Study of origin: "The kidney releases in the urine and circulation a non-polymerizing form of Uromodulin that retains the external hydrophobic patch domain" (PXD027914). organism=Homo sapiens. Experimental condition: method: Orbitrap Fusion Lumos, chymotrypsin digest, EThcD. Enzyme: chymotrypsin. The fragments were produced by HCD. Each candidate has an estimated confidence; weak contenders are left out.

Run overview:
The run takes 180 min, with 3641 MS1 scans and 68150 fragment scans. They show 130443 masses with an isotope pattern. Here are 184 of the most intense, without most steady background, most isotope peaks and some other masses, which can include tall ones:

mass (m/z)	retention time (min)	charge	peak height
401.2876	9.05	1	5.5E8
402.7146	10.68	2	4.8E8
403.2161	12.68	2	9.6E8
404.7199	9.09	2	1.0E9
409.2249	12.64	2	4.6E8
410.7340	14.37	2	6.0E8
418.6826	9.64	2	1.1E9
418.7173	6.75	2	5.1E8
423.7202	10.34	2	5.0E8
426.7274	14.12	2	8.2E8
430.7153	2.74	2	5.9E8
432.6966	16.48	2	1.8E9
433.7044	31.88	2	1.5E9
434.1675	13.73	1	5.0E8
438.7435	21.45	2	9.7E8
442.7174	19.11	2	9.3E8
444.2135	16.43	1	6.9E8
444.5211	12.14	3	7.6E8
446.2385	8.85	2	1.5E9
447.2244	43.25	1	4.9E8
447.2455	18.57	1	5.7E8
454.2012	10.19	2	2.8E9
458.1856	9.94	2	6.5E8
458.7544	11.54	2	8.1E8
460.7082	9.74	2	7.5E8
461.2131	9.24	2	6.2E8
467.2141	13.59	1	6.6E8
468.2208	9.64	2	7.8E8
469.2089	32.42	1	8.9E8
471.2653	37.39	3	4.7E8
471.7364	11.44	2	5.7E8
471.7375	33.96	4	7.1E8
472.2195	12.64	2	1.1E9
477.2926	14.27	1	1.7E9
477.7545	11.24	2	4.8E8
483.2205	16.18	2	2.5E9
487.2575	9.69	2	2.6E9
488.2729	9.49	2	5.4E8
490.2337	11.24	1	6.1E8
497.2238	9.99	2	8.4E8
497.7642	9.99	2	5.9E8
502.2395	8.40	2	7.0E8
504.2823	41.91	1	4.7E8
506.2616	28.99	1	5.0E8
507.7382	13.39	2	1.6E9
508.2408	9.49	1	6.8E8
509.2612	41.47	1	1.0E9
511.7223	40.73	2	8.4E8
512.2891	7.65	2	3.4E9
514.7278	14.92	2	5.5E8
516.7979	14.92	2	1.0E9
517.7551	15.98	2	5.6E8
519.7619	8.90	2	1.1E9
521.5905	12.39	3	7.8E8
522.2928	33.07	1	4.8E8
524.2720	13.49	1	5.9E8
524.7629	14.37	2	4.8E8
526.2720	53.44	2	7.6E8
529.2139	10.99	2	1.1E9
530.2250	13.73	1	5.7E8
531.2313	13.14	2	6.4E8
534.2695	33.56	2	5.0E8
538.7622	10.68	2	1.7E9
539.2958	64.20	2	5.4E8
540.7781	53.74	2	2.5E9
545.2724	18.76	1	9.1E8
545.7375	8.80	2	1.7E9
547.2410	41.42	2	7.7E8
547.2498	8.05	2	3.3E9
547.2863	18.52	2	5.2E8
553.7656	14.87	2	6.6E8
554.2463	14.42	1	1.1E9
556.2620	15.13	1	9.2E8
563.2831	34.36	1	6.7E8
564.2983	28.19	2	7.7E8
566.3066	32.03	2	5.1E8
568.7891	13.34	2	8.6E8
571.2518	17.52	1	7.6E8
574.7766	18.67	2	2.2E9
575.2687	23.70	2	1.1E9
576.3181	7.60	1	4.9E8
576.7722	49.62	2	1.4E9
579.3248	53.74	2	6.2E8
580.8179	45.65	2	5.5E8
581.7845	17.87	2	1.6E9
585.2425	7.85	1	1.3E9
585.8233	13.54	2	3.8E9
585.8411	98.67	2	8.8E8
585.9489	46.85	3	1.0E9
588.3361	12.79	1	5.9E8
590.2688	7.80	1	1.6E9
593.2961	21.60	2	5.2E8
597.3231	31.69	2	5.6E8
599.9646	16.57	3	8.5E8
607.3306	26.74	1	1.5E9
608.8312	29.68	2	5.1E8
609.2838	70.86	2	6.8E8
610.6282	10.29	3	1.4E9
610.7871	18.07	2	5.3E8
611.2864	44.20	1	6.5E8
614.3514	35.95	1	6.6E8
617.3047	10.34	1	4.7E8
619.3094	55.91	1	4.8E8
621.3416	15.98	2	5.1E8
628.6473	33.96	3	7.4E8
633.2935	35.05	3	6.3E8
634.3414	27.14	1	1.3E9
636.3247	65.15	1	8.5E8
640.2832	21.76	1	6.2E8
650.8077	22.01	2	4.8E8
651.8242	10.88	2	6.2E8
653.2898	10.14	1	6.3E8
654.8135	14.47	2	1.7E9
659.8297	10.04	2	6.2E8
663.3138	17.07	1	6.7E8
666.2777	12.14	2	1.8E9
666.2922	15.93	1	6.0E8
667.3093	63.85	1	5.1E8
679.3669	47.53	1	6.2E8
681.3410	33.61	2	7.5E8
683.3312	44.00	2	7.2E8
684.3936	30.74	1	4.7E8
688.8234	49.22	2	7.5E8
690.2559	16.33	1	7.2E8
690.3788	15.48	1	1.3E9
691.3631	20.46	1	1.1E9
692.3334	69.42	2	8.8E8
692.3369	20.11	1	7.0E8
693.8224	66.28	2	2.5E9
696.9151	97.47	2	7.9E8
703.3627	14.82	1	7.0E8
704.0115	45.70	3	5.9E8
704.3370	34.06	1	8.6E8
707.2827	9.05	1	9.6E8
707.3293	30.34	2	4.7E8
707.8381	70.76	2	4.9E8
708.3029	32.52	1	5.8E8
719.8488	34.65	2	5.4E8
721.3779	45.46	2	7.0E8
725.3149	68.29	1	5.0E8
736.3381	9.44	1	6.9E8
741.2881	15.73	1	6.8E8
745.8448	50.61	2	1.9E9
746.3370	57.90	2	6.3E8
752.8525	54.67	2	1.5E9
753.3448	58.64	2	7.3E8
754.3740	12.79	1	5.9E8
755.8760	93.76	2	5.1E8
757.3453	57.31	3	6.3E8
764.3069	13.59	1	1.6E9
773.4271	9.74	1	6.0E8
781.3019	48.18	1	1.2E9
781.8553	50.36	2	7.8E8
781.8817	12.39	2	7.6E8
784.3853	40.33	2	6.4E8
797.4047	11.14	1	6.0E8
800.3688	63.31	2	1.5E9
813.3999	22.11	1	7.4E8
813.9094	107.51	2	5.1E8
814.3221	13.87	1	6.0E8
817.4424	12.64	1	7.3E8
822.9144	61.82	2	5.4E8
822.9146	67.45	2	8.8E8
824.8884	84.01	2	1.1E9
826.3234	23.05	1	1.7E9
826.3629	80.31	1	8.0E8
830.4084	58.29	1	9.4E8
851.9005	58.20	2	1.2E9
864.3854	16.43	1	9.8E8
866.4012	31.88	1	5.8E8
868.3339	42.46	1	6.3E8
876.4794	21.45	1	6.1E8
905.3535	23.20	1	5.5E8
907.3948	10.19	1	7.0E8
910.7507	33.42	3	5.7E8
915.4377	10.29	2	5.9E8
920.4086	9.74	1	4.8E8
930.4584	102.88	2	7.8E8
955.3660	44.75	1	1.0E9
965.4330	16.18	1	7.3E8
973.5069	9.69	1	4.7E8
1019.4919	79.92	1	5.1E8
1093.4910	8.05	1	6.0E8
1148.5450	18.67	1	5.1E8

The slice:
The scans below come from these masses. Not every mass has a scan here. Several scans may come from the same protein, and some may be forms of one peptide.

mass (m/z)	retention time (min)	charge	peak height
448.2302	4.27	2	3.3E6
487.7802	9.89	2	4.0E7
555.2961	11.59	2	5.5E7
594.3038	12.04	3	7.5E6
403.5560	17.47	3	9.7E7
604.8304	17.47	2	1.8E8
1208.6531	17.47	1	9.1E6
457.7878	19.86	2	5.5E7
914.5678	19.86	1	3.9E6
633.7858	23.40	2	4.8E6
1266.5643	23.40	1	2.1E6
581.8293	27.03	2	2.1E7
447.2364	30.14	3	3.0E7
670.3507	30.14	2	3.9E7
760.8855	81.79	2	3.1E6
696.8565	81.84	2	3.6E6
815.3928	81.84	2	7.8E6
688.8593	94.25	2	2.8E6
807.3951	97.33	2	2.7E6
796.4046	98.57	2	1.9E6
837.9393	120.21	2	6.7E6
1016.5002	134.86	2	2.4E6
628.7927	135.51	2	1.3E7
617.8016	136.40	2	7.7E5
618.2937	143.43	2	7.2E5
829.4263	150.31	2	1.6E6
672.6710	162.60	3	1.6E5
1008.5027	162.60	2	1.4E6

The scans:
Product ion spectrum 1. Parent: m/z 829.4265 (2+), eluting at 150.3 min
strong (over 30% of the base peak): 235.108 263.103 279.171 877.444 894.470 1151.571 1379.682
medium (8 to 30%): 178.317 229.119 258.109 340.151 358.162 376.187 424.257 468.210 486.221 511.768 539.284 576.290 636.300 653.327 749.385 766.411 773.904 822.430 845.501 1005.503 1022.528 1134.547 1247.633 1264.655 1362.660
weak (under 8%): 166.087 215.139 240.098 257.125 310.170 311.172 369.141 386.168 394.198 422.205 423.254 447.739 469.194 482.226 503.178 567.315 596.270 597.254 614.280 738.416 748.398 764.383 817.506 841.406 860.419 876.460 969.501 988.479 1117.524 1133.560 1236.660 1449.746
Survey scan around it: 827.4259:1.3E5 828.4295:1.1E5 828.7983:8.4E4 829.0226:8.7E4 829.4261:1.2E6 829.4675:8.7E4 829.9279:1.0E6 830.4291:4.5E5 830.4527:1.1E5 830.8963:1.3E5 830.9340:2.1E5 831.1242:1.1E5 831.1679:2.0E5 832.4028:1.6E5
Proposed peptides:
  (pyro)-QAKLDNLQQEIDFL [high]
Protein: Keratin, type II cytoskeletal 1 (KRT1, P04264) (or a close relative), a common contaminant
Assignments: 229.119 [int LD], 235.108 [int DF-CO], 240.098 [int QE-H2O], 257.125 [int QQ], 258.109 [int QE], 263.103 [int DF], 279.171 [y2], 311.172 [b3], 340.151 [int EID-H2O], 358.162 [int EID], 376.187 [y3-H2O], 386.168 [int QQE], 394.198 [y3], 424.257 [b4], 447.739 [b8++], 486.221 [int QEID], 511.768 [b9++], 539.284 [b5], 576.290 [b10++], 636.300 [b6-NH3], 653.327 [b6], 738.416 [a7], 748.398 [b7-H2O], 749.385 [b7-NH3], 764.383 [y6], 766.411 [b7], 773.904 [y13++], 876.460 [b8-H2O], 877.444 [b8-NH3], 894.470 [b8], 1005.503 [b9-NH3], 1022.528 [b9], 1133.560 [b10-H2O], 1134.547 [b10-NH3], 1151.571 [b10], 1236.660 [a11], 1247.633 [b11-NH3], 1264.655 [b11], 1362.660 [b12-NH3], 1379.682 [b12]

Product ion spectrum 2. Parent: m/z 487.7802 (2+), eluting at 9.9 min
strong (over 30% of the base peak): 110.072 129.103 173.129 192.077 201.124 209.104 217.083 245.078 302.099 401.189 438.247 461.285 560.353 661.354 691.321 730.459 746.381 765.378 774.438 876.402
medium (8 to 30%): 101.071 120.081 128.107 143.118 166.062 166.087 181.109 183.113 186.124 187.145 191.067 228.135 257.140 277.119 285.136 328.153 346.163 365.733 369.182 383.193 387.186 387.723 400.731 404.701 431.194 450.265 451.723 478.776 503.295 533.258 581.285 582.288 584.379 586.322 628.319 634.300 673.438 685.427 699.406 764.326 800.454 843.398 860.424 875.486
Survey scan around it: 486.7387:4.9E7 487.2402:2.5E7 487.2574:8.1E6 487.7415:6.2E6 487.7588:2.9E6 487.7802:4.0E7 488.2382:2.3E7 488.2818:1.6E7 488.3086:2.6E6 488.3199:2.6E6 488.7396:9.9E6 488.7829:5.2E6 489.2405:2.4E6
Proposed peptides:
  VTIKKDVDG [high]
Protein: Keratin, type II cytoskeletal 1 (KRT1, P04264) (or a close relative), a common contaminant
Assignments: 173.129 [a2], 183.113 [b2-H2O], 191.067 [y2], 201.124 [b2], 387.723 [y7++], 438.247 [y8++], 450.265 [b8++], 478.776 [prec-H2O++], 533.258 [y5], 661.354 [y6], 685.427 [b6], 774.438 [y7], 875.486 [y8]

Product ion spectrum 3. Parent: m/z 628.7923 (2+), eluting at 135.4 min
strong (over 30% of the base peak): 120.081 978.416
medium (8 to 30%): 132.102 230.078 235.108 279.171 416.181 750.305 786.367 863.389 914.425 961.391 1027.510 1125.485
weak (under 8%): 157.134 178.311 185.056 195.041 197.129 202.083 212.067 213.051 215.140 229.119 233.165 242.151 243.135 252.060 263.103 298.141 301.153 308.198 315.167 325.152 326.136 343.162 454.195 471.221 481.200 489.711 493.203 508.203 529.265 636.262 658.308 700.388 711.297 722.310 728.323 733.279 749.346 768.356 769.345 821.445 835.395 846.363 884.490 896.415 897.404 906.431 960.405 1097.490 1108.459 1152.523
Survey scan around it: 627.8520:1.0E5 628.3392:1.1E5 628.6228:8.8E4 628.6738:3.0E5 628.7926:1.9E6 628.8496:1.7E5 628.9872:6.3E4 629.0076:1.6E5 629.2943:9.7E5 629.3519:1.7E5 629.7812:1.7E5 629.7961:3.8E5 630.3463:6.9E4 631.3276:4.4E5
Proposed peptides:
  DNLQQEIDFL with a sodium ion in place of a proton (+21.982 Da) (unlocalised) [fairly high]
Protein: Keratin, type II cytoskeletal 1 (KRT1, P04264) (or a close relative), a common contaminant
Assignments: 120.081 [immonium F], 132.102 [y1], 202.083 [a2], 212.067 [b2-H2O], 213.051 [b2-NH3], 215.140 [int EI-CO], 230.078 [b2], 242.151 [int LQ], 243.135 [int EI], 279.171 [y2], 315.167 [a3], 325.152 [b3-H2O], 326.136 [b3-NH3], 343.162 [b3], 416.181 [y3], 454.195 [b4-NH3], 471.221 [b4], 508.203 [int QEID(na)], 529.265 [y4], 658.308 [y5], 711.297 [b6-NH3], 728.323 [b6], 768.356 [y6-H2O], 769.345 [y6-NH3], 786.367 [y6], 896.415 [y7-H2O], 897.404 [y7-NH3], 914.425 [y7], 960.405 [b8-H2O], 961.391 [b8-NH3], 978.416 [b8], 1027.510 [y8], 1097.490 [a9], 1108.459 [b9-NH3], 1125.485 [b9]

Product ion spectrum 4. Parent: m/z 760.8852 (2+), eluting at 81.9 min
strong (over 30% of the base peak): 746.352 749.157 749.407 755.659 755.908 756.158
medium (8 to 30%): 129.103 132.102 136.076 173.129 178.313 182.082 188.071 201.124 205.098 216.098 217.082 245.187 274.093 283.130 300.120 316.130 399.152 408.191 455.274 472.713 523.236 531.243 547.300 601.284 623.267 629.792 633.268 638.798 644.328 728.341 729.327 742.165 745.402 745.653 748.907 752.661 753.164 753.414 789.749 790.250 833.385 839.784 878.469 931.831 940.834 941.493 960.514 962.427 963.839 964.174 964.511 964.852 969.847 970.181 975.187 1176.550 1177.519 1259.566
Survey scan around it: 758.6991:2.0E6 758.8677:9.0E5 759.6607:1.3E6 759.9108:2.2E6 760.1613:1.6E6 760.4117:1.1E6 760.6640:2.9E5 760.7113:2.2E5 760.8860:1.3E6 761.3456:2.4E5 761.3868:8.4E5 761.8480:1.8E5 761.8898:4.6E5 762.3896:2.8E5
Proposed peptides:
  QM(ox)QTQISETNVIL [high]
Protein: Keratin, type II cytoskeletal 1 (KRT1, P04264) (or a close relative), a common contaminant
Assignments: 132.102 [y1], 245.187 [y2], 633.268 [b5], 728.341 [b6-H2O], 729.327 [b6-NH3], 746.352 [b6], 833.385 [b7], 962.427 [b8], 1177.519 [b10], 1259.566 [b11-NH3]

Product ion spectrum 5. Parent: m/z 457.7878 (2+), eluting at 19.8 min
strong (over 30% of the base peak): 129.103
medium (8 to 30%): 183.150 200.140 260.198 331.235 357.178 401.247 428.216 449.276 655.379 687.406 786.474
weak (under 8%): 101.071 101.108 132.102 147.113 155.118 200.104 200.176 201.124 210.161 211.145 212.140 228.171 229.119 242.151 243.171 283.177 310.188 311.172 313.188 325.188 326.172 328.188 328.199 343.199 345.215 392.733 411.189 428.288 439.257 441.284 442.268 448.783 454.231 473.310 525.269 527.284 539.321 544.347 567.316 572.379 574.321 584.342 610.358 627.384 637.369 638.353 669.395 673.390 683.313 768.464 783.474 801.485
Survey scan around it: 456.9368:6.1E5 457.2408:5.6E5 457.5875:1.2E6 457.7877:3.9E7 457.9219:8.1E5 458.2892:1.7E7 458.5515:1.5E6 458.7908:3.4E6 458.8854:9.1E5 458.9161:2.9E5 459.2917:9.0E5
Proposed peptides:
  KVDLQAKL [high]
Protein: Keratin, type II cytoskeletal 1 (KRT1, P04264) (or a close relative), a common contaminant
Assignments: 101.071 [immonium Q], 101.108 [a1], 132.102 [y1], 200.176 [a2], 210.161 [b2-H2O], 211.145 [b2-NH3], 228.171 [b2], 243.171 [y2-NH3], 260.198 [y2], 313.188 [int LQA], 325.188 [b3-H2O], 326.172 [b3-NH3], 328.188 [int VDL], 328.199 [int QAK], 331.235 [y3], 343.199 [b3], 357.178 [int DLQ], 428.216 [int DLQA], 439.257 [b4-NH3], 441.284 [y4-H2O], 442.268 [y4-NH3], 448.783 [prec-H2O++], 449.276 [prec-NH3++], 567.316 [b5-NH3], 572.379 [y5], 584.342 [b5], 627.384 [a6], 637.369 [b6-H2O], 638.353 [b6-NH3], 655.379 [b6], 669.395 [y6-H2O], 687.406 [y6], 768.464 [y7-H2O], 783.474 [b7], 786.474 [y7]

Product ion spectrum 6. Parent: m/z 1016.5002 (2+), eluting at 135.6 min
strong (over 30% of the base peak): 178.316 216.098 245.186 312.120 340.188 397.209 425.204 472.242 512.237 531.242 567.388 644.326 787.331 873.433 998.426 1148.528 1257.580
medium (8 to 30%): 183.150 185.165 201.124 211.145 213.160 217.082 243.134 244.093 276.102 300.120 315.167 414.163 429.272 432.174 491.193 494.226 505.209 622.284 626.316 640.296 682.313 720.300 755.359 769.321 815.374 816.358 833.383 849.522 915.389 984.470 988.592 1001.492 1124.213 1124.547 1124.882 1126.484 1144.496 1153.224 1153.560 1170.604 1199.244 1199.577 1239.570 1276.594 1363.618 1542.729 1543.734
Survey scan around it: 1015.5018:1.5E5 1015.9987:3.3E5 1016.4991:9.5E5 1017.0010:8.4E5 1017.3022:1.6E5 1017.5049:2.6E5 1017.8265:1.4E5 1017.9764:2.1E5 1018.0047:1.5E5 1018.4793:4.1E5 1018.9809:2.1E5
Against scan 4, this peptide measures about 511.23 Da heavier. Shared peaks include that scan's y2. Shifted by that mass: that scan's b5 to 1144.496 (b10 here), b6 to 1257.580 (b11 here).
Proposed peptides:
  (pyro)-QAELSQM(ox)QTQISETNVIL [high]
Protein: Keratin, type II cytoskeletal 1 (KRT1, P04264) (or a close relative), a common contaminant
Assignments: 245.186 [y2], 312.120 [b3], 315.167 [int TNV], 397.209 [a4], 425.204 [b4], 432.174 [int SETN], 491.193 [int SQM(ox)Q], 494.226 [b5-H2O], 505.209 [int QM(ox)QT], 512.237 [b5], 622.284 [b6-H2O], 640.296 [b6], 769.321 [b7-H2O], 787.331 [b7], 915.389 [b8], 998.426 [b9-H2O], 1126.484 [b10-H2O], 1144.496 [b10], 1239.570 [b11-H2O], 1257.580 [b11]

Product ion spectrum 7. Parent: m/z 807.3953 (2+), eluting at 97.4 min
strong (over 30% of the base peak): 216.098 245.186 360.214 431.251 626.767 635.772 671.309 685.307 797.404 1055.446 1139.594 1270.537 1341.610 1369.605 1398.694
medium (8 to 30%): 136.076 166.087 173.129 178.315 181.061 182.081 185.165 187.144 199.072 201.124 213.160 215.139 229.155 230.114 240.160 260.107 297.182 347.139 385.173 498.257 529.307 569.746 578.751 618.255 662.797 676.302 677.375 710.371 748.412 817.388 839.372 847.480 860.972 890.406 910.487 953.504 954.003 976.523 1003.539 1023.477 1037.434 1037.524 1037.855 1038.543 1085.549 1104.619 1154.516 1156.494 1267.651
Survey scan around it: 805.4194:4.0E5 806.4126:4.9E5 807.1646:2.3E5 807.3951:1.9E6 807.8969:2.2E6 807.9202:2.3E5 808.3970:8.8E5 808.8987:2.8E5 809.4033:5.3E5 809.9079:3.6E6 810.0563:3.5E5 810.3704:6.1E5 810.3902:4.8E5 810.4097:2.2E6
Against scan 4, this peptide measures about 93.02 Da heavier. The peaks in common include scan 4's y2. Moved by the same mass: that scan's b8 to 1055.446 (b9 here), b10 to 1270.537 (b11 here).
Proposed peptides:
  SQMQTQISETNVIL and a sodium ion in place of a proton (+21.982 Da), position not fixed by the fragments [fairly high]
Protein: Keratin, type II cytoskeletal 1 (KRT1, P04264) (or a close relative), a common contaminant
Assignments: 199.072 [b2-NH3], 216.098 [b2], 245.186 [y2], 347.139 [b3], 710.371 [y6], 797.404 [y7], 817.388 [b7], 910.487 [y8], 1037.434 [b9-H2O], 1038.543 [y9], 1055.446 [b9], 1139.594 [y10], 1156.494 [b10], 1267.651 [y11], 1270.537 [b11], 1341.610 [a12], 1369.605 [b12], 1398.694 [y12]

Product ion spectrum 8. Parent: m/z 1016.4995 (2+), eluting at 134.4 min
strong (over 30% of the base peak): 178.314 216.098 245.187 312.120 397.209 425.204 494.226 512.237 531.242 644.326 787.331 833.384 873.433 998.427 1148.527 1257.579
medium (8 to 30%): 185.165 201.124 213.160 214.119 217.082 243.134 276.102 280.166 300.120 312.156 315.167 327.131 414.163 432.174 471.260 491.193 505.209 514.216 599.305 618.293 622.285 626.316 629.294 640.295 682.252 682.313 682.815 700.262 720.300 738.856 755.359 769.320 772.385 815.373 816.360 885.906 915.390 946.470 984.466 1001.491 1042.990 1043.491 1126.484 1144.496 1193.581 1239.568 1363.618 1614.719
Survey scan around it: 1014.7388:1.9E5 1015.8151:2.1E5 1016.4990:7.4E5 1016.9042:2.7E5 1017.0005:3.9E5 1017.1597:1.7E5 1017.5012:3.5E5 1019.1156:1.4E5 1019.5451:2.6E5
The same precursor as scan 6. The peaks in common include scan 6's b4, b5, b6, b7, b8, b10, b11 and y2.
Proposed peptides:
  (pyro)-QAELSQM(ox)QTQISETNVIL [high]
Protein: Keratin, type II cytoskeletal 1 (KRT1, P04264) (or a close relative), a common contaminant
Assignments: 245.187 [y2], 312.120 [b3], 315.167 [int TNV], 397.209 [a4], 425.204 [b4], 432.174 [int SETN], 471.260 [int QTQI], 491.193 [int SQM(ox)Q], 494.226 [b5-H2O], 505.209 [int QM(ox)QT], 512.237 [b5], 622.285 [b6-H2O], 640.295 [b6], 769.320 [b7-H2O], 787.331 [b7], 915.390 [b8], 998.427 [b9-H2O], 1126.484 [b10-H2O], 1144.496 [b10], 1193.581 [b11-CH4SO], 1239.568 [b11-H2O], 1257.579 [b11]

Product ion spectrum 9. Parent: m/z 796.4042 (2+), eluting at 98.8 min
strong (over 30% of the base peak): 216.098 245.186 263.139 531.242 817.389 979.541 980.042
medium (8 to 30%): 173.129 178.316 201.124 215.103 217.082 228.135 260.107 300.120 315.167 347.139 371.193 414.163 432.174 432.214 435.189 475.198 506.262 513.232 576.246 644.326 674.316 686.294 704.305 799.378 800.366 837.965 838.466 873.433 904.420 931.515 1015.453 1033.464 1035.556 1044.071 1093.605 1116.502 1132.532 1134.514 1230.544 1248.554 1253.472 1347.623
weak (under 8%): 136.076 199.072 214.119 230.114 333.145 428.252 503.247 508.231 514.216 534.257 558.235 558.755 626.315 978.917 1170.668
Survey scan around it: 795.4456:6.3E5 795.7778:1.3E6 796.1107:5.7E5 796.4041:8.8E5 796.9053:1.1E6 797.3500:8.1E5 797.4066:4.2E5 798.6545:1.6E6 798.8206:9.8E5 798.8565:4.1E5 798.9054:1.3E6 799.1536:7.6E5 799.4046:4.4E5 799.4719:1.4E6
Against scan 7, the neutral mass is about 21.98 Da lighter. Shared peaks include that scan's b2, b3, b7 and y2. Moved by the same mass: scan 7's b9 to 1033.464, b10 to 1134.514, b11 to 1248.554, b12 to 1347.623.
Proposed peptides:
  SQMQTQISETNVIL [high]
Protein: Keratin, type II cytoskeletal 1 (KRT1, P04264) (or a close relative), a common contaminant
Assignments: 199.072 [b2-NH3], 216.098 [b2], 245.186 [y2], 315.167 [int TNV], 347.139 [b3], 428.252 [int TNVI], 432.174 [int SETN], 475.198 [b4], 558.235 [b5-H2O], 576.246 [b5], 686.294 [b6-H2O], 704.305 [b6], 799.378 [b7-H2O], 800.366 [b7-NH3], 817.389 [b7], 904.420 [b8], 1015.453 [b9-H2O], 1033.464 [b9], 1116.502 [b10-H2O], 1134.514 [b10], 1230.544 [b11-H2O], 1248.554 [b11], 1347.623 [b12]

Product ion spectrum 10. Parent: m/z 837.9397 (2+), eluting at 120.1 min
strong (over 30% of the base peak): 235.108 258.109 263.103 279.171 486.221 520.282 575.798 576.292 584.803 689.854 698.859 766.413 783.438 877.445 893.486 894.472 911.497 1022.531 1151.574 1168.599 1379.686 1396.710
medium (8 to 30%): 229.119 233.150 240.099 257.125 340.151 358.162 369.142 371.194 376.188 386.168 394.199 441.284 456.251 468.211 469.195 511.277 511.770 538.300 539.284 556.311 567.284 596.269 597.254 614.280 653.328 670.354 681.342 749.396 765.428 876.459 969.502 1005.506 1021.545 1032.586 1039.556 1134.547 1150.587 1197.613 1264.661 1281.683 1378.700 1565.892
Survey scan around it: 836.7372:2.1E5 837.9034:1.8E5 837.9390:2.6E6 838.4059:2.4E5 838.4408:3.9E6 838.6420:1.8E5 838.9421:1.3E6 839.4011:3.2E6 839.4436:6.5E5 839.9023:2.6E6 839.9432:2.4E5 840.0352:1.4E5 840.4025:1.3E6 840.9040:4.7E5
Relative to scan 1, this peptide measures about 17.03 Da heavier. The peaks in common include scan 1's y2 and y3. Moved by the same mass: that scan's b4 to 441.284, b5 to 556.311, b6 to 670.354, b7 to 783.438, b8 to 911.497.
Proposed peptides:
  QAKLDNLQQEIDFL [high]
Protein: Keratin, type II cytoskeletal 1 (KRT1, P04264) (or a close relative), a common contaminant
Assignments: 229.119 [int LD], 235.108 [int DF-CO], 240.099 [int QE-H2O], 257.125 [int QQ], 258.109 [int QE], 263.103 [int DF], 279.171 [y2], 340.151 [int EID-H2O], 358.162 [int EID], 371.194 [int QEI], 376.188 [y3-H2O], 386.168 [int QQE], 394.199 [y3], 441.284 [b4], 456.251 [b8++], 486.221 [int QEID], 511.277 [b9-H2O++], 511.770 [b9-NH3++], 520.282 [b9++], 538.300 [b5-H2O], 539.284 [b5-NH3], 556.311 [b5], 575.798 [b10-H2O++], 576.292 [b10-NH3++], 584.803 [b10++], 653.328 [b6-NH3], 670.354 [b6], 689.854 [b12-H2O++], 698.859 [b12++], 765.428 [b7-H2O], 766.413 [b7-NH3], 783.438 [b7], 893.486 [b8-H2O], 894.472 [b8-NH3], 911.497 [b8], 1021.545 [b9-H2O], 1022.531 [b9-NH3], 1039.556 [b9], 1150.587 [b10-H2O], 1151.574 [b10-NH3], 1168.599 [b10], 1264.661 [b11-NH3], 1281.683 [b11], 1378.700 [b12-H2O], 1379.686 [b12-NH3], 1396.710 [b12]

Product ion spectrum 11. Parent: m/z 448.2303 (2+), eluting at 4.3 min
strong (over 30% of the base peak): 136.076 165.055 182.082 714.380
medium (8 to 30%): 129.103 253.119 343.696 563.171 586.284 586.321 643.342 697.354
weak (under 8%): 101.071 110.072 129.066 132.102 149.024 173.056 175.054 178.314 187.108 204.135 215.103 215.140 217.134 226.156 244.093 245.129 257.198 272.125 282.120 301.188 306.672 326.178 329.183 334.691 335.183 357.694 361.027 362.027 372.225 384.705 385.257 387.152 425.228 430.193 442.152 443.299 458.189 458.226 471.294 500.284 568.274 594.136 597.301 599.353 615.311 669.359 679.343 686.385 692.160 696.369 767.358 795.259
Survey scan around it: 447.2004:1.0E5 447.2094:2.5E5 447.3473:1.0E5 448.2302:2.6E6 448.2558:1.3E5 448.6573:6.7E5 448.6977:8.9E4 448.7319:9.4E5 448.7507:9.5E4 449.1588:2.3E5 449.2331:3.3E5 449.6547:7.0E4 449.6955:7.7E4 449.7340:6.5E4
Proposed peptides:
  KKDVDGAY [high]
Protein: Keratin, type II cytoskeletal 1 (KRT1, P04264) (or a close relative), a common contaminant
Assignments: 101.071 [int GA-CO], 129.066 [int GA], 136.076 [immonium Y], 173.056 [int DG], 182.082 [y1], 187.108 [int DV-CO], 215.103 [int DV], 244.093 [int DGA], 253.119 [y2], 257.198 [b2], 272.125 [int VDG], 357.694 [b7++], 372.225 [b3], 387.152 [int DVDG], 443.299 [a4], 458.226 [int KDVD], 471.294 [b4], 586.321 [b5], 643.342 [b6], 686.385 [a7], 696.369 [b7-H2O], 697.354 [b7-NH3], 714.380 [b7], 767.358 [y7]

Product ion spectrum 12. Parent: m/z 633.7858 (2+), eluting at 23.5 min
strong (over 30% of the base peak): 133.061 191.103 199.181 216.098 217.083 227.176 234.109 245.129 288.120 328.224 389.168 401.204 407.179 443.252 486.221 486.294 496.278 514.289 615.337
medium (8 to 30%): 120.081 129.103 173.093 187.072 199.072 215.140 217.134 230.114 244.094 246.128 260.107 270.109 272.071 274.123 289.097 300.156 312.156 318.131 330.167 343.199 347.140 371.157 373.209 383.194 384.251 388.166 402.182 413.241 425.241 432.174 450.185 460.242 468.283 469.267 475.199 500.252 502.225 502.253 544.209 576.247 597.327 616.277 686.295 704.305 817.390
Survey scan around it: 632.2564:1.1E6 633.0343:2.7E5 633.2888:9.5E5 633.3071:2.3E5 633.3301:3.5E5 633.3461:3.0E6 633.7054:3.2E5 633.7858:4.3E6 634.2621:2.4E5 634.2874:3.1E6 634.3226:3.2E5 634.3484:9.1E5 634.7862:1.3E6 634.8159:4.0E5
Compared with scan 9, this peptide measures about 325.24 Da lighter. Shared peaks include that scan's b2, b3, b4, b5, b6 and b7.
Proposed peptides:
  SQMQTQISETN [high]
Protein: Keratin, type II cytoskeletal 1 (KRT1, P04264) (or a close relative), a common contaminant
Assignments: 133.061 [y1], 199.072 [b2-NH3], 216.098 [b2], 217.083 [y2-NH3], 234.109 [y2], 312.156 [int ISE-H2O], 318.131 [int SET], 330.167 [int ISE], 343.199 [int TQI], 347.140 [b3], 388.166 [int QMQ], 432.174 [y4-H2O], 450.185 [y4], 475.199 [b4], 576.247 [b5], 686.295 [b6-H2O], 704.305 [b6], 817.390 [b7]

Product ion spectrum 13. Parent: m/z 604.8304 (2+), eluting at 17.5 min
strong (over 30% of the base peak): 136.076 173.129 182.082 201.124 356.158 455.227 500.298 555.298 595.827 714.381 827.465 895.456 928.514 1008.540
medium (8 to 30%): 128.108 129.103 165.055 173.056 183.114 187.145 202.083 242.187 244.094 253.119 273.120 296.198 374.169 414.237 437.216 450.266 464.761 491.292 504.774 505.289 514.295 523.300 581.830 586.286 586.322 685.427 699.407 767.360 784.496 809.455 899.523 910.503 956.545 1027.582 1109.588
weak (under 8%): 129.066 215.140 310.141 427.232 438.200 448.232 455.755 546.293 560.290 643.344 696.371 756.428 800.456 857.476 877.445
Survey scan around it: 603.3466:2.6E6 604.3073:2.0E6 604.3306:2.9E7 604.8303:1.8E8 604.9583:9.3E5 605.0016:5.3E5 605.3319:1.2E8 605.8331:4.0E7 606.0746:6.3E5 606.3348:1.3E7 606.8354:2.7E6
Relative to scan 2, the neutral mass is about 234.10 Da heavier. Recurring here: scan 2's b2, b6 and b8++. Moved by the same mass, divided by the ion's charge: scan 2's y5 to 767.360 (y7 here), y6 to 895.456 (y8 here), y7 to 1008.540 (y9 here), y7++ to 504.774 (y9++ here), y8 to 1109.588 (y10 here).
Proposed peptides:
  VTIKKDVDGAY [high]
Protein: Keratin, type II cytoskeletal 1 (KRT1, P04264) (or a close relative), a common contaminant
Assignments: 129.066 [int GA], 136.076 [immonium Y], 173.056 [int DG], 173.129 [a2], 182.082 [y1], 183.114 [b2-H2O], 187.145 [int TI-CO], 201.124 [b2], 215.140 [int TI], 242.187 [int IK], 244.094 [int DGA], 253.119 [y2], 296.198 [b3-H2O], 310.141 [y3], 448.232 [y8++], 450.266 [b8++], 504.774 [y9++], 505.289 [b10-H2O++], 514.295 [b10++], 546.293 [y10-H2O++], 555.298 [y10++], 595.827 [prec-H2O++], 685.427 [b6], 767.360 [y7], 784.496 [b7], 877.445 [y8-H2O], 895.456 [y8], 899.523 [b8], 956.545 [b9], 1008.540 [y9], 1027.582 [b10], 1109.588 [y10]

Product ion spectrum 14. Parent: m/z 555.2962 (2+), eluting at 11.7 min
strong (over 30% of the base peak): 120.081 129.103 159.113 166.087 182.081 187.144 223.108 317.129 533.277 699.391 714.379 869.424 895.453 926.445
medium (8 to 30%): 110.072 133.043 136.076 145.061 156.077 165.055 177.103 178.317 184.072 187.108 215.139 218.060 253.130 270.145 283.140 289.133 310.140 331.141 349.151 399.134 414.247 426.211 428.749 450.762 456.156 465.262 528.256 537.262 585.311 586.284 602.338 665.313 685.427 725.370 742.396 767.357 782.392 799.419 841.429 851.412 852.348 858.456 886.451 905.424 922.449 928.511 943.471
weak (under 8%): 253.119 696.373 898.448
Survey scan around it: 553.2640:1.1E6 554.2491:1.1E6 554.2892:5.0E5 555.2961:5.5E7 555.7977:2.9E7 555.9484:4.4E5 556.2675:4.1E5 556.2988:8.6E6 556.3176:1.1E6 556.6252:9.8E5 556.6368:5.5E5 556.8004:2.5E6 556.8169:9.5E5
Compared with scan 13, this peptide measures about 99.07 Da lighter. Recurring here: that scan's y1, y2, y3, y7 and y8. Shifted by that mass: scan 13's b7 to 685.427 (b6 here), b10 to 928.511 (b9 here).
Proposed peptides:
  TIKKDVDGAY [high]
Protein: Keratin, type II cytoskeletal 1 (KRT1, P04264) (or a close relative), a common contaminant
Assignments: 136.076 [immonium Y], 182.081 [y1], 187.144 [a2], 215.139 [b2], 253.119 [y2], 310.140 [y3], 685.427 [b6], 767.357 [y7], 895.453 [y8], 928.511 [b9]

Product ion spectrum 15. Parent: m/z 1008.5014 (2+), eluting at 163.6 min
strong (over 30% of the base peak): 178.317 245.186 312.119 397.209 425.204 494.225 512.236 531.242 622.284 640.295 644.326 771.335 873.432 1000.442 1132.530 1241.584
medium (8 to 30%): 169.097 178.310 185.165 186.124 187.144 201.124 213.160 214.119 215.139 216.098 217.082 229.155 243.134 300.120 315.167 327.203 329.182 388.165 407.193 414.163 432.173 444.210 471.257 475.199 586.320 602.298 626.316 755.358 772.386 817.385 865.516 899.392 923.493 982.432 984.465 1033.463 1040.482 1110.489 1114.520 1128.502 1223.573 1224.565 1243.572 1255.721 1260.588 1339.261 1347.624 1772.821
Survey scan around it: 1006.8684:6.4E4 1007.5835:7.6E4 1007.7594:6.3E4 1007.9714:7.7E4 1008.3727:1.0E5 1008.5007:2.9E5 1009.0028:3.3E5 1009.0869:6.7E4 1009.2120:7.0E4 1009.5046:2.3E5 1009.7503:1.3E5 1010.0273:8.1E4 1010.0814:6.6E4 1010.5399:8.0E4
Relative to scan 8, the neutral mass is about 16.00 Da lighter. Recurring here: scan 8's b3, b4, b5, b6 and y2. Moved by the same mass: that scan's b7 to 771.335, b8 to 899.392, b10 to 1128.502, b11 to 1241.584.
Proposed peptides:
  (pyro)-QAELSQMQTQISETNVIL [high]
Protein: Keratin, type II cytoskeletal 1 (KRT1, P04264) (or a close relative), a common contaminant
Assignments: 185.165 [int VI-CO], 186.124 [int NV-CO], 201.124 [int LS], 213.160 [int VI], 214.119 [int NV], 215.139 [int EL-CO], 216.098 [int SQ], 217.082 [int SE], 243.134 [int EL], 245.186 [y2], 312.119 [b3], 315.167 [int TNV], 327.203 [int NVI], 329.182 [int LSQ], 388.165 [int QMQ], 397.209 [a4], 407.193 [b4-H2O], 425.204 [b4], 432.173 [int SETN], 444.210 [int ETNV], 471.257 [int QTQI], 475.199 [int SQMQ], 494.225 [b5-H2O], 512.236 [b5], 622.284 [b6-H2O], 640.295 [b6], 771.335 [b7], 899.392 [b8], 982.432 [b9-H2O], 1000.442 [b9], 1110.489 [b10-H2O], 1128.502 [b10], 1223.573 [b11-H2O], 1224.565 [b11-NH3], 1241.584 [b11]

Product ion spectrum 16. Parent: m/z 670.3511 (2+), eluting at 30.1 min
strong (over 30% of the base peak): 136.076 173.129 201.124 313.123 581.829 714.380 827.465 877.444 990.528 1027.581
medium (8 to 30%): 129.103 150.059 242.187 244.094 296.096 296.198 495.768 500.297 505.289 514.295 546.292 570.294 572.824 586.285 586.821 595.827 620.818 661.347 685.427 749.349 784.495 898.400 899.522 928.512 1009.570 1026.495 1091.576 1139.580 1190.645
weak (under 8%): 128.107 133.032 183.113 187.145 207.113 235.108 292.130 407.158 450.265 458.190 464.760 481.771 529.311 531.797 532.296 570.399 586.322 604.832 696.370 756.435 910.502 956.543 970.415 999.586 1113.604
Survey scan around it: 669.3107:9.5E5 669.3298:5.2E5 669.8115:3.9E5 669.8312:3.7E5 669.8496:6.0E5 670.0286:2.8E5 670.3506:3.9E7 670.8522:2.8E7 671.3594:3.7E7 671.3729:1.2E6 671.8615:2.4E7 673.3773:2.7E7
Relative to scan 13, the neutral mass is about 131.04 Da heavier. Shared peaks include scan 13's b2, b6, b7, b8, b8++, b9, b10 and b10++. Shifted by that mass, divided by the ion's charge: that scan's y1 to 313.123 (y2 here), y7 to 898.400 (y8 here), y8 to 1026.495 (y9 here), y9 to 1139.580 (y10 here), y9++ to 570.294 (y10++ here).
Proposed peptides:
  VTIKKDVDGAYM [high]
Protein: Keratin, type II cytoskeletal 1 (KRT1, P04264) (or a close relative), a common contaminant
Assignments: 136.076 [immonium Y], 150.059 [y1], 173.129 [a2], 183.113 [b2-H2O], 201.124 [b2], 207.113 [int AY-CO], 235.108 [int AY], 242.187 [int IK], 244.094 [int DGA], 292.130 [int GAY], 296.198 [b3-H2O], 313.123 [y2], 407.158 [int DGAY], 450.265 [b8++], 505.289 [b10-H2O++], 514.295 [b10++], 570.294 [y10++], 570.399 [b5], 586.821 [b11-H2O++], 595.827 [b11++], 620.818 [y11++], 661.347 [prec-H2O++], 685.427 [b6], 784.495 [b7], 898.400 [y8], 899.522 [b8], 956.543 [b9], 999.586 [a10], 1009.570 [b10-H2O], 1026.495 [y9], 1027.581 [b10], 1139.580 [y10], 1190.645 [b11]

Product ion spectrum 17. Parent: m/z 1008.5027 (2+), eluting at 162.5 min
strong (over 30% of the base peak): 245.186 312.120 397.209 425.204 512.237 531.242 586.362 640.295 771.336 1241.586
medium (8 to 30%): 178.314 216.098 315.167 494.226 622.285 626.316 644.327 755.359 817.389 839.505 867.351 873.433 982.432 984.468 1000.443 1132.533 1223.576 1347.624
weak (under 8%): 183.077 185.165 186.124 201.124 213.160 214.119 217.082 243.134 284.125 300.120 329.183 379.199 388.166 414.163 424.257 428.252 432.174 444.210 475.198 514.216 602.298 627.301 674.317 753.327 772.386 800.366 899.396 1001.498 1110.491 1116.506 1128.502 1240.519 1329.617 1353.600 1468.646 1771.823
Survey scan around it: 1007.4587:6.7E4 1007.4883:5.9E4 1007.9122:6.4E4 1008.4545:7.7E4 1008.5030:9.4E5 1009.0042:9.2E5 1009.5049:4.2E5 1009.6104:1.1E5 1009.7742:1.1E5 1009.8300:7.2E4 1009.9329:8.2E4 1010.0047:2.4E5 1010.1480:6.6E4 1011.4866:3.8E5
Same precursor as scan 15. Shared peaks include that scan's b5, b6, b7, b8, b9, b10, b11 and y2.
Proposed peptides:
  (pyro)-QAELSQMQTQISETNVIL [high]
Protein: Keratin, type II cytoskeletal 1 (KRT1, P04264) (or a close relative), a common contaminant
Assignments: 183.077 [b2], 185.165 [int VI-CO], 186.124 [int NV-CO], 201.124 [int LS], 213.160 [int VI], 214.119 [int NV], 216.098 [int SQ], 217.082 [int SE], 243.134 [int EL], 245.186 [y2], 284.125 [a3], 312.120 [b3], 315.167 [int TNV], 329.183 [int LSQ], 388.166 [int QMQ], 397.209 [a4], 425.204 [b4], 428.252 [int TNVI], 432.174 [int SETN], 444.210 [int ETNV], 475.198 [int SQMQ], 494.226 [b5-H2O], 512.237 [b5], 622.285 [b6-H2O], 640.295 [b6], 753.327 [b7-H2O], 771.336 [b7], 899.396 [b8], 982.432 [b9-H2O], 1000.443 [b9], 1110.491 [b10-H2O], 1128.502 [b10], 1223.576 [b11-H2O], 1241.586 [b11], 1771.823 [b16]

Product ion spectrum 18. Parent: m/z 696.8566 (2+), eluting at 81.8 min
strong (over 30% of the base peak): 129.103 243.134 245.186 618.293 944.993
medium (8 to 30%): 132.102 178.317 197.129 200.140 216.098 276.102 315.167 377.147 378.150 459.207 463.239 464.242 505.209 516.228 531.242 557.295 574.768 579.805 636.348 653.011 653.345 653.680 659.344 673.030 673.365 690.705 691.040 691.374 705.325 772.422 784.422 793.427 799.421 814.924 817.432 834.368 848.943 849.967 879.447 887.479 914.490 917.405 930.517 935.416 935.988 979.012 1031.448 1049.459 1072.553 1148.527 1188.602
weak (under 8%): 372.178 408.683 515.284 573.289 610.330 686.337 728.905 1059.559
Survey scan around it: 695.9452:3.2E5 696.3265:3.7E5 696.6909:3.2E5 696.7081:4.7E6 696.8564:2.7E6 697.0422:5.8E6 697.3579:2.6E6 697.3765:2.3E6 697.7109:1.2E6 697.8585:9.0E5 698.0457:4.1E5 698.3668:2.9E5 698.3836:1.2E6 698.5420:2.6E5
Against scan 4, the neutral mass is about 128.06 Da lighter. The peaks in common include that scan's y1 and y2. Moved by the same mass: scan 4's b5 to 505.209 (b4 here), b6 to 618.293 (b5 here), b7 to 705.325 (b6 here), b8 to 834.368 (b7 here), b10 to 1049.459 (b9 here).
Proposed peptides:
  M(ox)QTQISETNVIL [high]
Protein: Keratin, type II cytoskeletal 1 (KRT1, P04264) (or a close relative), a common contaminant
Assignments: 132.102 [y1], 245.186 [y2], 276.102 [b2], 315.167 [int TNV], 377.147 [b3], 505.209 [b4], 618.293 [b5], 705.325 [b6], 834.368 [b7], 917.405 [b8-H2O], 935.416 [b8], 1031.448 [b9-H2O], 1049.459 [b9], 1148.527 [b10]

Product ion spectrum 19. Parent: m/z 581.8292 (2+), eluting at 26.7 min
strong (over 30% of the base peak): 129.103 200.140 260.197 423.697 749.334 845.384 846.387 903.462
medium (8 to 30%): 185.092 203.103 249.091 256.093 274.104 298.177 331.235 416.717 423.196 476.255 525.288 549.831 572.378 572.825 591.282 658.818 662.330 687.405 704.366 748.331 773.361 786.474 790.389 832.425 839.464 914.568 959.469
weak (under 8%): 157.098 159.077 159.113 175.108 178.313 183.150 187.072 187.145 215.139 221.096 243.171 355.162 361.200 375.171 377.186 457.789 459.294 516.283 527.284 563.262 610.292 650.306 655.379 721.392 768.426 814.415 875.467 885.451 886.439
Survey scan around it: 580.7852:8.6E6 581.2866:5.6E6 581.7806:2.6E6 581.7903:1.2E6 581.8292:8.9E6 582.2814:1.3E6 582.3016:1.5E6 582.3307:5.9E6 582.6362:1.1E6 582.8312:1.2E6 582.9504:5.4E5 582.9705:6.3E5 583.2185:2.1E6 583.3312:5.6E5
Compared with scan 5, this peptide measures about 248.08 Da heavier. Shared peaks include scan 5's y2, y3, y5, y6 and y7. Moved by the same mass: scan 5's b2 to 476.255 (b4 here), b3 to 591.282 (b5 here), b5 to 832.425 (b7 here), b6 to 903.462 (b8 here).
Proposed peptides:
  M(ox)TKVDLQAKL [high]
Protein: Keratin, type II cytoskeletal 1 (KRT1, P04264) (or a close relative), a common contaminant
Assignments: 185.092 [b2-CH4SO], 221.096 [a2], 243.171 [y2-NH3], 249.091 [b2], 260.197 [y2], 331.235 [y3], 377.186 [b3], 416.717 [b7++], 457.789 [y8++], 459.294 [y4], 476.255 [b4], 516.283 [b9++], 527.284 [b5-CH4SO], 549.831 [prec-CH4SO++], 572.378 [y5], 572.825 [prec-H2O++], 591.282 [b5], 687.405 [y6], 704.366 [b6], 768.426 [b7-CH4SO], 786.474 [y7], 814.415 [b7-H2O], 832.425 [b7], 839.464 [b8-CH4SO], 875.467 [a8], 885.451 [b8-H2O], 886.439 [b8-NH3], 903.462 [b8], 914.568 [y8]

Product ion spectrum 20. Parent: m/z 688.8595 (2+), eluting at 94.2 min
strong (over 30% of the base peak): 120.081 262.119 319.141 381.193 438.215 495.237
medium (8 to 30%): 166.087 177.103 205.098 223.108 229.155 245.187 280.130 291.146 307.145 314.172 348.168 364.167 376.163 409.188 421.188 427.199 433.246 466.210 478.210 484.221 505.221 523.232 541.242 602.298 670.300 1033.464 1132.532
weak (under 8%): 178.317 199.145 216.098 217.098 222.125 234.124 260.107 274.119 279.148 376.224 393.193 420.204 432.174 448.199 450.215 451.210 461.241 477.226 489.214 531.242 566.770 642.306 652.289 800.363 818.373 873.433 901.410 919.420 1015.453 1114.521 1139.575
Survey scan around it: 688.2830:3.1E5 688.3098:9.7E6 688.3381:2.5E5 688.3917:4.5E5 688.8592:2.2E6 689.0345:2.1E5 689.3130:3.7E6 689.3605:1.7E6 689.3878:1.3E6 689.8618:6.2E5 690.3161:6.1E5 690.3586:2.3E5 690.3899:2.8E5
Against scan 18, the neutral mass is about 15.99 Da lighter. Shared peaks include that scan's y2. Shifted by that mass: that scan's b2 to 260.107, b4 to 489.214, b5 to 602.298, b7 to 818.373, b8 to 919.420.
Proposed peptides:
  MQTQISETNVIL [fairly high]
Protein: Keratin, type II cytoskeletal 1 (KRT1, P04264) (or a close relative), a common contaminant
Assignments: 245.187 [y2], 260.107 [b2], 489.214 [b4], 602.298 [b5], 800.363 [b7-H2O], 818.373 [b7], 901.410 [b8-H2O], 919.420 [b8], 1015.453 [b9-H2O], 1033.464 [b9], 1114.521 [b10-H2O], 1132.532 [b10]

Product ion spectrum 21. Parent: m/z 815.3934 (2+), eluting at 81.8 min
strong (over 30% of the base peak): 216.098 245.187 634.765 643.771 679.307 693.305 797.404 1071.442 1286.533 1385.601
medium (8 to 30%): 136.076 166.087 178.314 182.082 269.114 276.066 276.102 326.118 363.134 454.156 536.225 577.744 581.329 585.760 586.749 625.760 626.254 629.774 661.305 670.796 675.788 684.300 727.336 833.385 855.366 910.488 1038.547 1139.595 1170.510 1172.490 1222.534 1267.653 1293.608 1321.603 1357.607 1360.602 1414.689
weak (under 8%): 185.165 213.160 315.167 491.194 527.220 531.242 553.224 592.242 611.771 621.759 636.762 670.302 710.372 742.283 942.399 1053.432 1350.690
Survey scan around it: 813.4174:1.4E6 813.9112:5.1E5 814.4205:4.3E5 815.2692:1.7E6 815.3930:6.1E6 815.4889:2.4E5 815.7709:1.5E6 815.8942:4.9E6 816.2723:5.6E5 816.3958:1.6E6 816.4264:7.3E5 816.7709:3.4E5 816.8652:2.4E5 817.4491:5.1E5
Relative to scan 7, this peptide measures about 16.00 Da heavier. Recurring here: that scan's b2, y2, y6, y7, y8, y9, y10 and y11. Moved by the same mass: scan 7's b3 to 363.134, b7 to 833.385, b9 to 1071.442, b10 to 1172.490, b11 to 1286.533.
Proposed peptides:
  SQM(ox)QTQISETNVIL + a sodium ion in place of a proton (+21.982 Da) (site open) [fairly high]
Protein: Keratin, type II cytoskeletal 1 (KRT1, P04264) (or a close relative), a common contaminant
Assignments: 216.098 [b2], 245.187 [y2], 315.167 [int TNV], 363.134 [b3], 454.156 [int SE(na)TN], 491.194 [b4], 592.242 [b5], 710.372 [y6], 797.404 [y7], 833.385 [b7], 910.488 [y8], 1038.547 [y9], 1053.432 [b9-H2O], 1071.442 [b9], 1139.595 [y10], 1172.490 [b10], 1222.534 [b11-CH4SO], 1267.653 [y11], 1286.533 [b11], 1321.603 [b12-CH4SO], 1350.690 [y12-CH4SO], 1357.607 [a12], 1385.601 [b12], 1414.689 [y12]

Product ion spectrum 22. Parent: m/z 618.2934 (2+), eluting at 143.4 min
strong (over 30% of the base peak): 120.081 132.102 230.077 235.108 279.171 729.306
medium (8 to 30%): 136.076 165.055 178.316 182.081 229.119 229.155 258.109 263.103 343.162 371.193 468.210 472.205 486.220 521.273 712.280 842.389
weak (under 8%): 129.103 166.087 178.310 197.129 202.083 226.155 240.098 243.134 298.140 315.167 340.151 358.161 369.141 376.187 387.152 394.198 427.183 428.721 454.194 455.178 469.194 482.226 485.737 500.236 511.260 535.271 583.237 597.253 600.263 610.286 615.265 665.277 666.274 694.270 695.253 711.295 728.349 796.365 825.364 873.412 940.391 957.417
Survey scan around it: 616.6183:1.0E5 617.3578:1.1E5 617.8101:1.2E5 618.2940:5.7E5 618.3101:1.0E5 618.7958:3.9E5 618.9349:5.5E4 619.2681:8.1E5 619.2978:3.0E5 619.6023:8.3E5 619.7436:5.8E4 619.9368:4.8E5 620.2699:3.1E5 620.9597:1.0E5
Relative to scan 3, this peptide measures about 21.00 Da lighter. Shared peaks include scan 3's b2, b3, y1 and y2. Shifted by that mass: scan 3's b8 to 957.417.
Proposed peptides:
  DNLQ(deam)QEIDFL [high]
Protein: Keratin, type II cytoskeletal 1 (KRT1, P04264) (or a close relative), a common contaminant
Assignments: 120.081 [immonium F], 132.102 [y1], 202.083 [a2], 229.119 [int ID], 230.077 [b2], 235.108 [int DF-CO], 243.134 [int LQ(deam)], 258.109 [int Q(deam)Q], 263.103 [int DF], 279.171 [y2], 315.167 [a3], 340.151 [int EID-H2O], 343.162 [b3], 358.161 [int EID], 369.141 [int Q(deam)QE-H2O], 371.193 [int LQ(deam)Q], 376.187 [y3-H2O], 387.152 [int Q(deam)QE], 394.198 [y3], 454.194 [b4-H2O], 455.178 [b4-NH3], 472.205 [b4], 486.220 [int QEID], 500.236 [int LQ(deam)QE], 583.237 [b5-NH3], 600.263 [b5], 711.295 [b6-H2O], 712.280 [b6-NH3], 729.306 [b6], 825.364 [b7-NH3], 842.389 [b7], 940.391 [b8-NH3], 957.417 [b8]

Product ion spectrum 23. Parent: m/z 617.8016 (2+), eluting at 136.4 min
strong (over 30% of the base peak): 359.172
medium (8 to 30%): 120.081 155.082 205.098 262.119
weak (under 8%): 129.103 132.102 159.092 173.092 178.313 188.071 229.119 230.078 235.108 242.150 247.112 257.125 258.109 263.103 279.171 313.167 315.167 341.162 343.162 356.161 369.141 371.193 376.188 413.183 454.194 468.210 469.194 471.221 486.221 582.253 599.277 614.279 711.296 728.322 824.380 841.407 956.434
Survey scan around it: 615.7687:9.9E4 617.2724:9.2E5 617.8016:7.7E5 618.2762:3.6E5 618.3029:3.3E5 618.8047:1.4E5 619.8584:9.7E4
Relative to scan 22, the neutral mass is about 0.98 Da lighter. Shared peaks include that scan's b2, b3, y1 and y2. Moved by the same mass: that scan's b4 to 471.221, b5 to 599.277, b6 to 728.322, b7 to 841.407, b8 to 956.434.
Proposed peptides:
  DNLQQEIDFL [high]
Protein: Keratin, type II cytoskeletal 1 (KRT1, P04264) (or a close relative), a common contaminant
Assignments: 120.081 [immonium F], 132.102 [y1], 230.078 [b2], 279.171 [y2], 315.167 [a3], 343.162 [b3], 371.193 [int QEI], 376.188 [y3-H2O], 454.194 [b4-NH3], 471.221 [b4], 486.221 [int QEID], 582.253 [b5-NH3], 599.277 [b5], 711.296 [b6-NH3], 728.322 [b6], 824.380 [b7-NH3], 841.407 [b7], 956.434 [b8]

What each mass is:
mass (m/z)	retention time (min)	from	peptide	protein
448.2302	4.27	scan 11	KKDVDGAY	KRT1 (or a close relative), a contaminant
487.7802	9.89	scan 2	VTIKKDVDG	KRT1 (or a close relative), a contaminant
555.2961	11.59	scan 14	TIKKDVDGAY	KRT1 (or a close relative), a contaminant
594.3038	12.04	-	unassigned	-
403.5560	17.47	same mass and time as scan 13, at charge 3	VTIKKDVDGAY	KRT1 (or a close relative), a contaminant
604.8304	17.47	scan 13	VTIKKDVDGAY	KRT1 (or a close relative), a contaminant
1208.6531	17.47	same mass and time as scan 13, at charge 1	VTIKKDVDGAY	KRT1 (or a close relative), a contaminant
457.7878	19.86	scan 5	KVDLQAKL	KRT1 (or a close relative), a contaminant
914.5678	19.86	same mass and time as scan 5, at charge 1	KVDLQAKL	KRT1 (or a close relative), a contaminant
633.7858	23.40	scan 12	SQMQTQISETN	KRT1 (or a close relative), a contaminant
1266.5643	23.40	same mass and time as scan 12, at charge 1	SQMQTQISETN	KRT1 (or a close relative), a contaminant
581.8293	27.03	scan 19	M(ox)TKVDLQAKL	KRT1 (or a close relative), a contaminant
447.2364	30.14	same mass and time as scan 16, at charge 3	VTIKKDVDGAYM	KRT1 (or a close relative), a contaminant
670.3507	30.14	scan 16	VTIKKDVDGAYM	KRT1 (or a close relative), a contaminant
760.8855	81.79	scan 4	QM(ox)QTQISETNVIL	KRT1 (or a close relative), a contaminant
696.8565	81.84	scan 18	M(ox)QTQISETNVIL	KRT1 (or a close relative), a contaminant
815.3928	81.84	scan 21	SQM(ox)QTQISETNVIL and a sodium ion in place of a proton (+21.982 Da), position not fixed by the fragments	KRT1 (or a close relative), a contaminant
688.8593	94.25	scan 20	MQTQISETNVIL	KRT1 (or a close relative), a contaminant
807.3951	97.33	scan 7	SQMQTQISETNVIL with a sodium ion in place of a proton (+21.982 Da); the site is not settled	KRT1 (or a close relative), a contaminant
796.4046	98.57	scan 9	SQMQTQISETNVIL	KRT1 (or a close relative), a contaminant
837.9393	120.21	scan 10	QAKLDNLQQEIDFL	KRT1 (or a close relative), a contaminant
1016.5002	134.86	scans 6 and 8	(pyro)-QAELSQM(ox)QTQISETNVIL	KRT1 (or a close relative), a contaminant
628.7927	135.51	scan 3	DNLQQEIDFL with a sodium ion in place of a proton (+21.982 Da); the site is not settled	KRT1 (or a close relative), a contaminant
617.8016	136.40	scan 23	DNLQQEIDFL	KRT1 (or a close relative), a contaminant
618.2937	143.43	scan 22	DNLQ(deam)QEIDFL	KRT1 (or a close relative), a contaminant
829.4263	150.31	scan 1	(pyro)-QAKLDNLQQEIDFL	KRT1 (or a close relative), a contaminant
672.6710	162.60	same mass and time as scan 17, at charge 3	(pyro)-QAELSQMQTQISETNVIL	KRT1 (or a close relative), a contaminant
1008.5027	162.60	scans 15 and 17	(pyro)-QAELSQMQTQISETNVIL	KRT1 (or a close relative), a contaminant

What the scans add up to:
- Scans 1, 2, 3, 4, 5, 6, 7, 8, 9, 10, 11, 12, 13, 14, 15, 16, 17, 18, 19, 20, 21, 22 and 23: 14 peptides of Keratin, type II cytoskeletal 1 (KRT1, P04264), a common contaminant. These scans cover residues 285-315 and 320-337 of its 644 residues.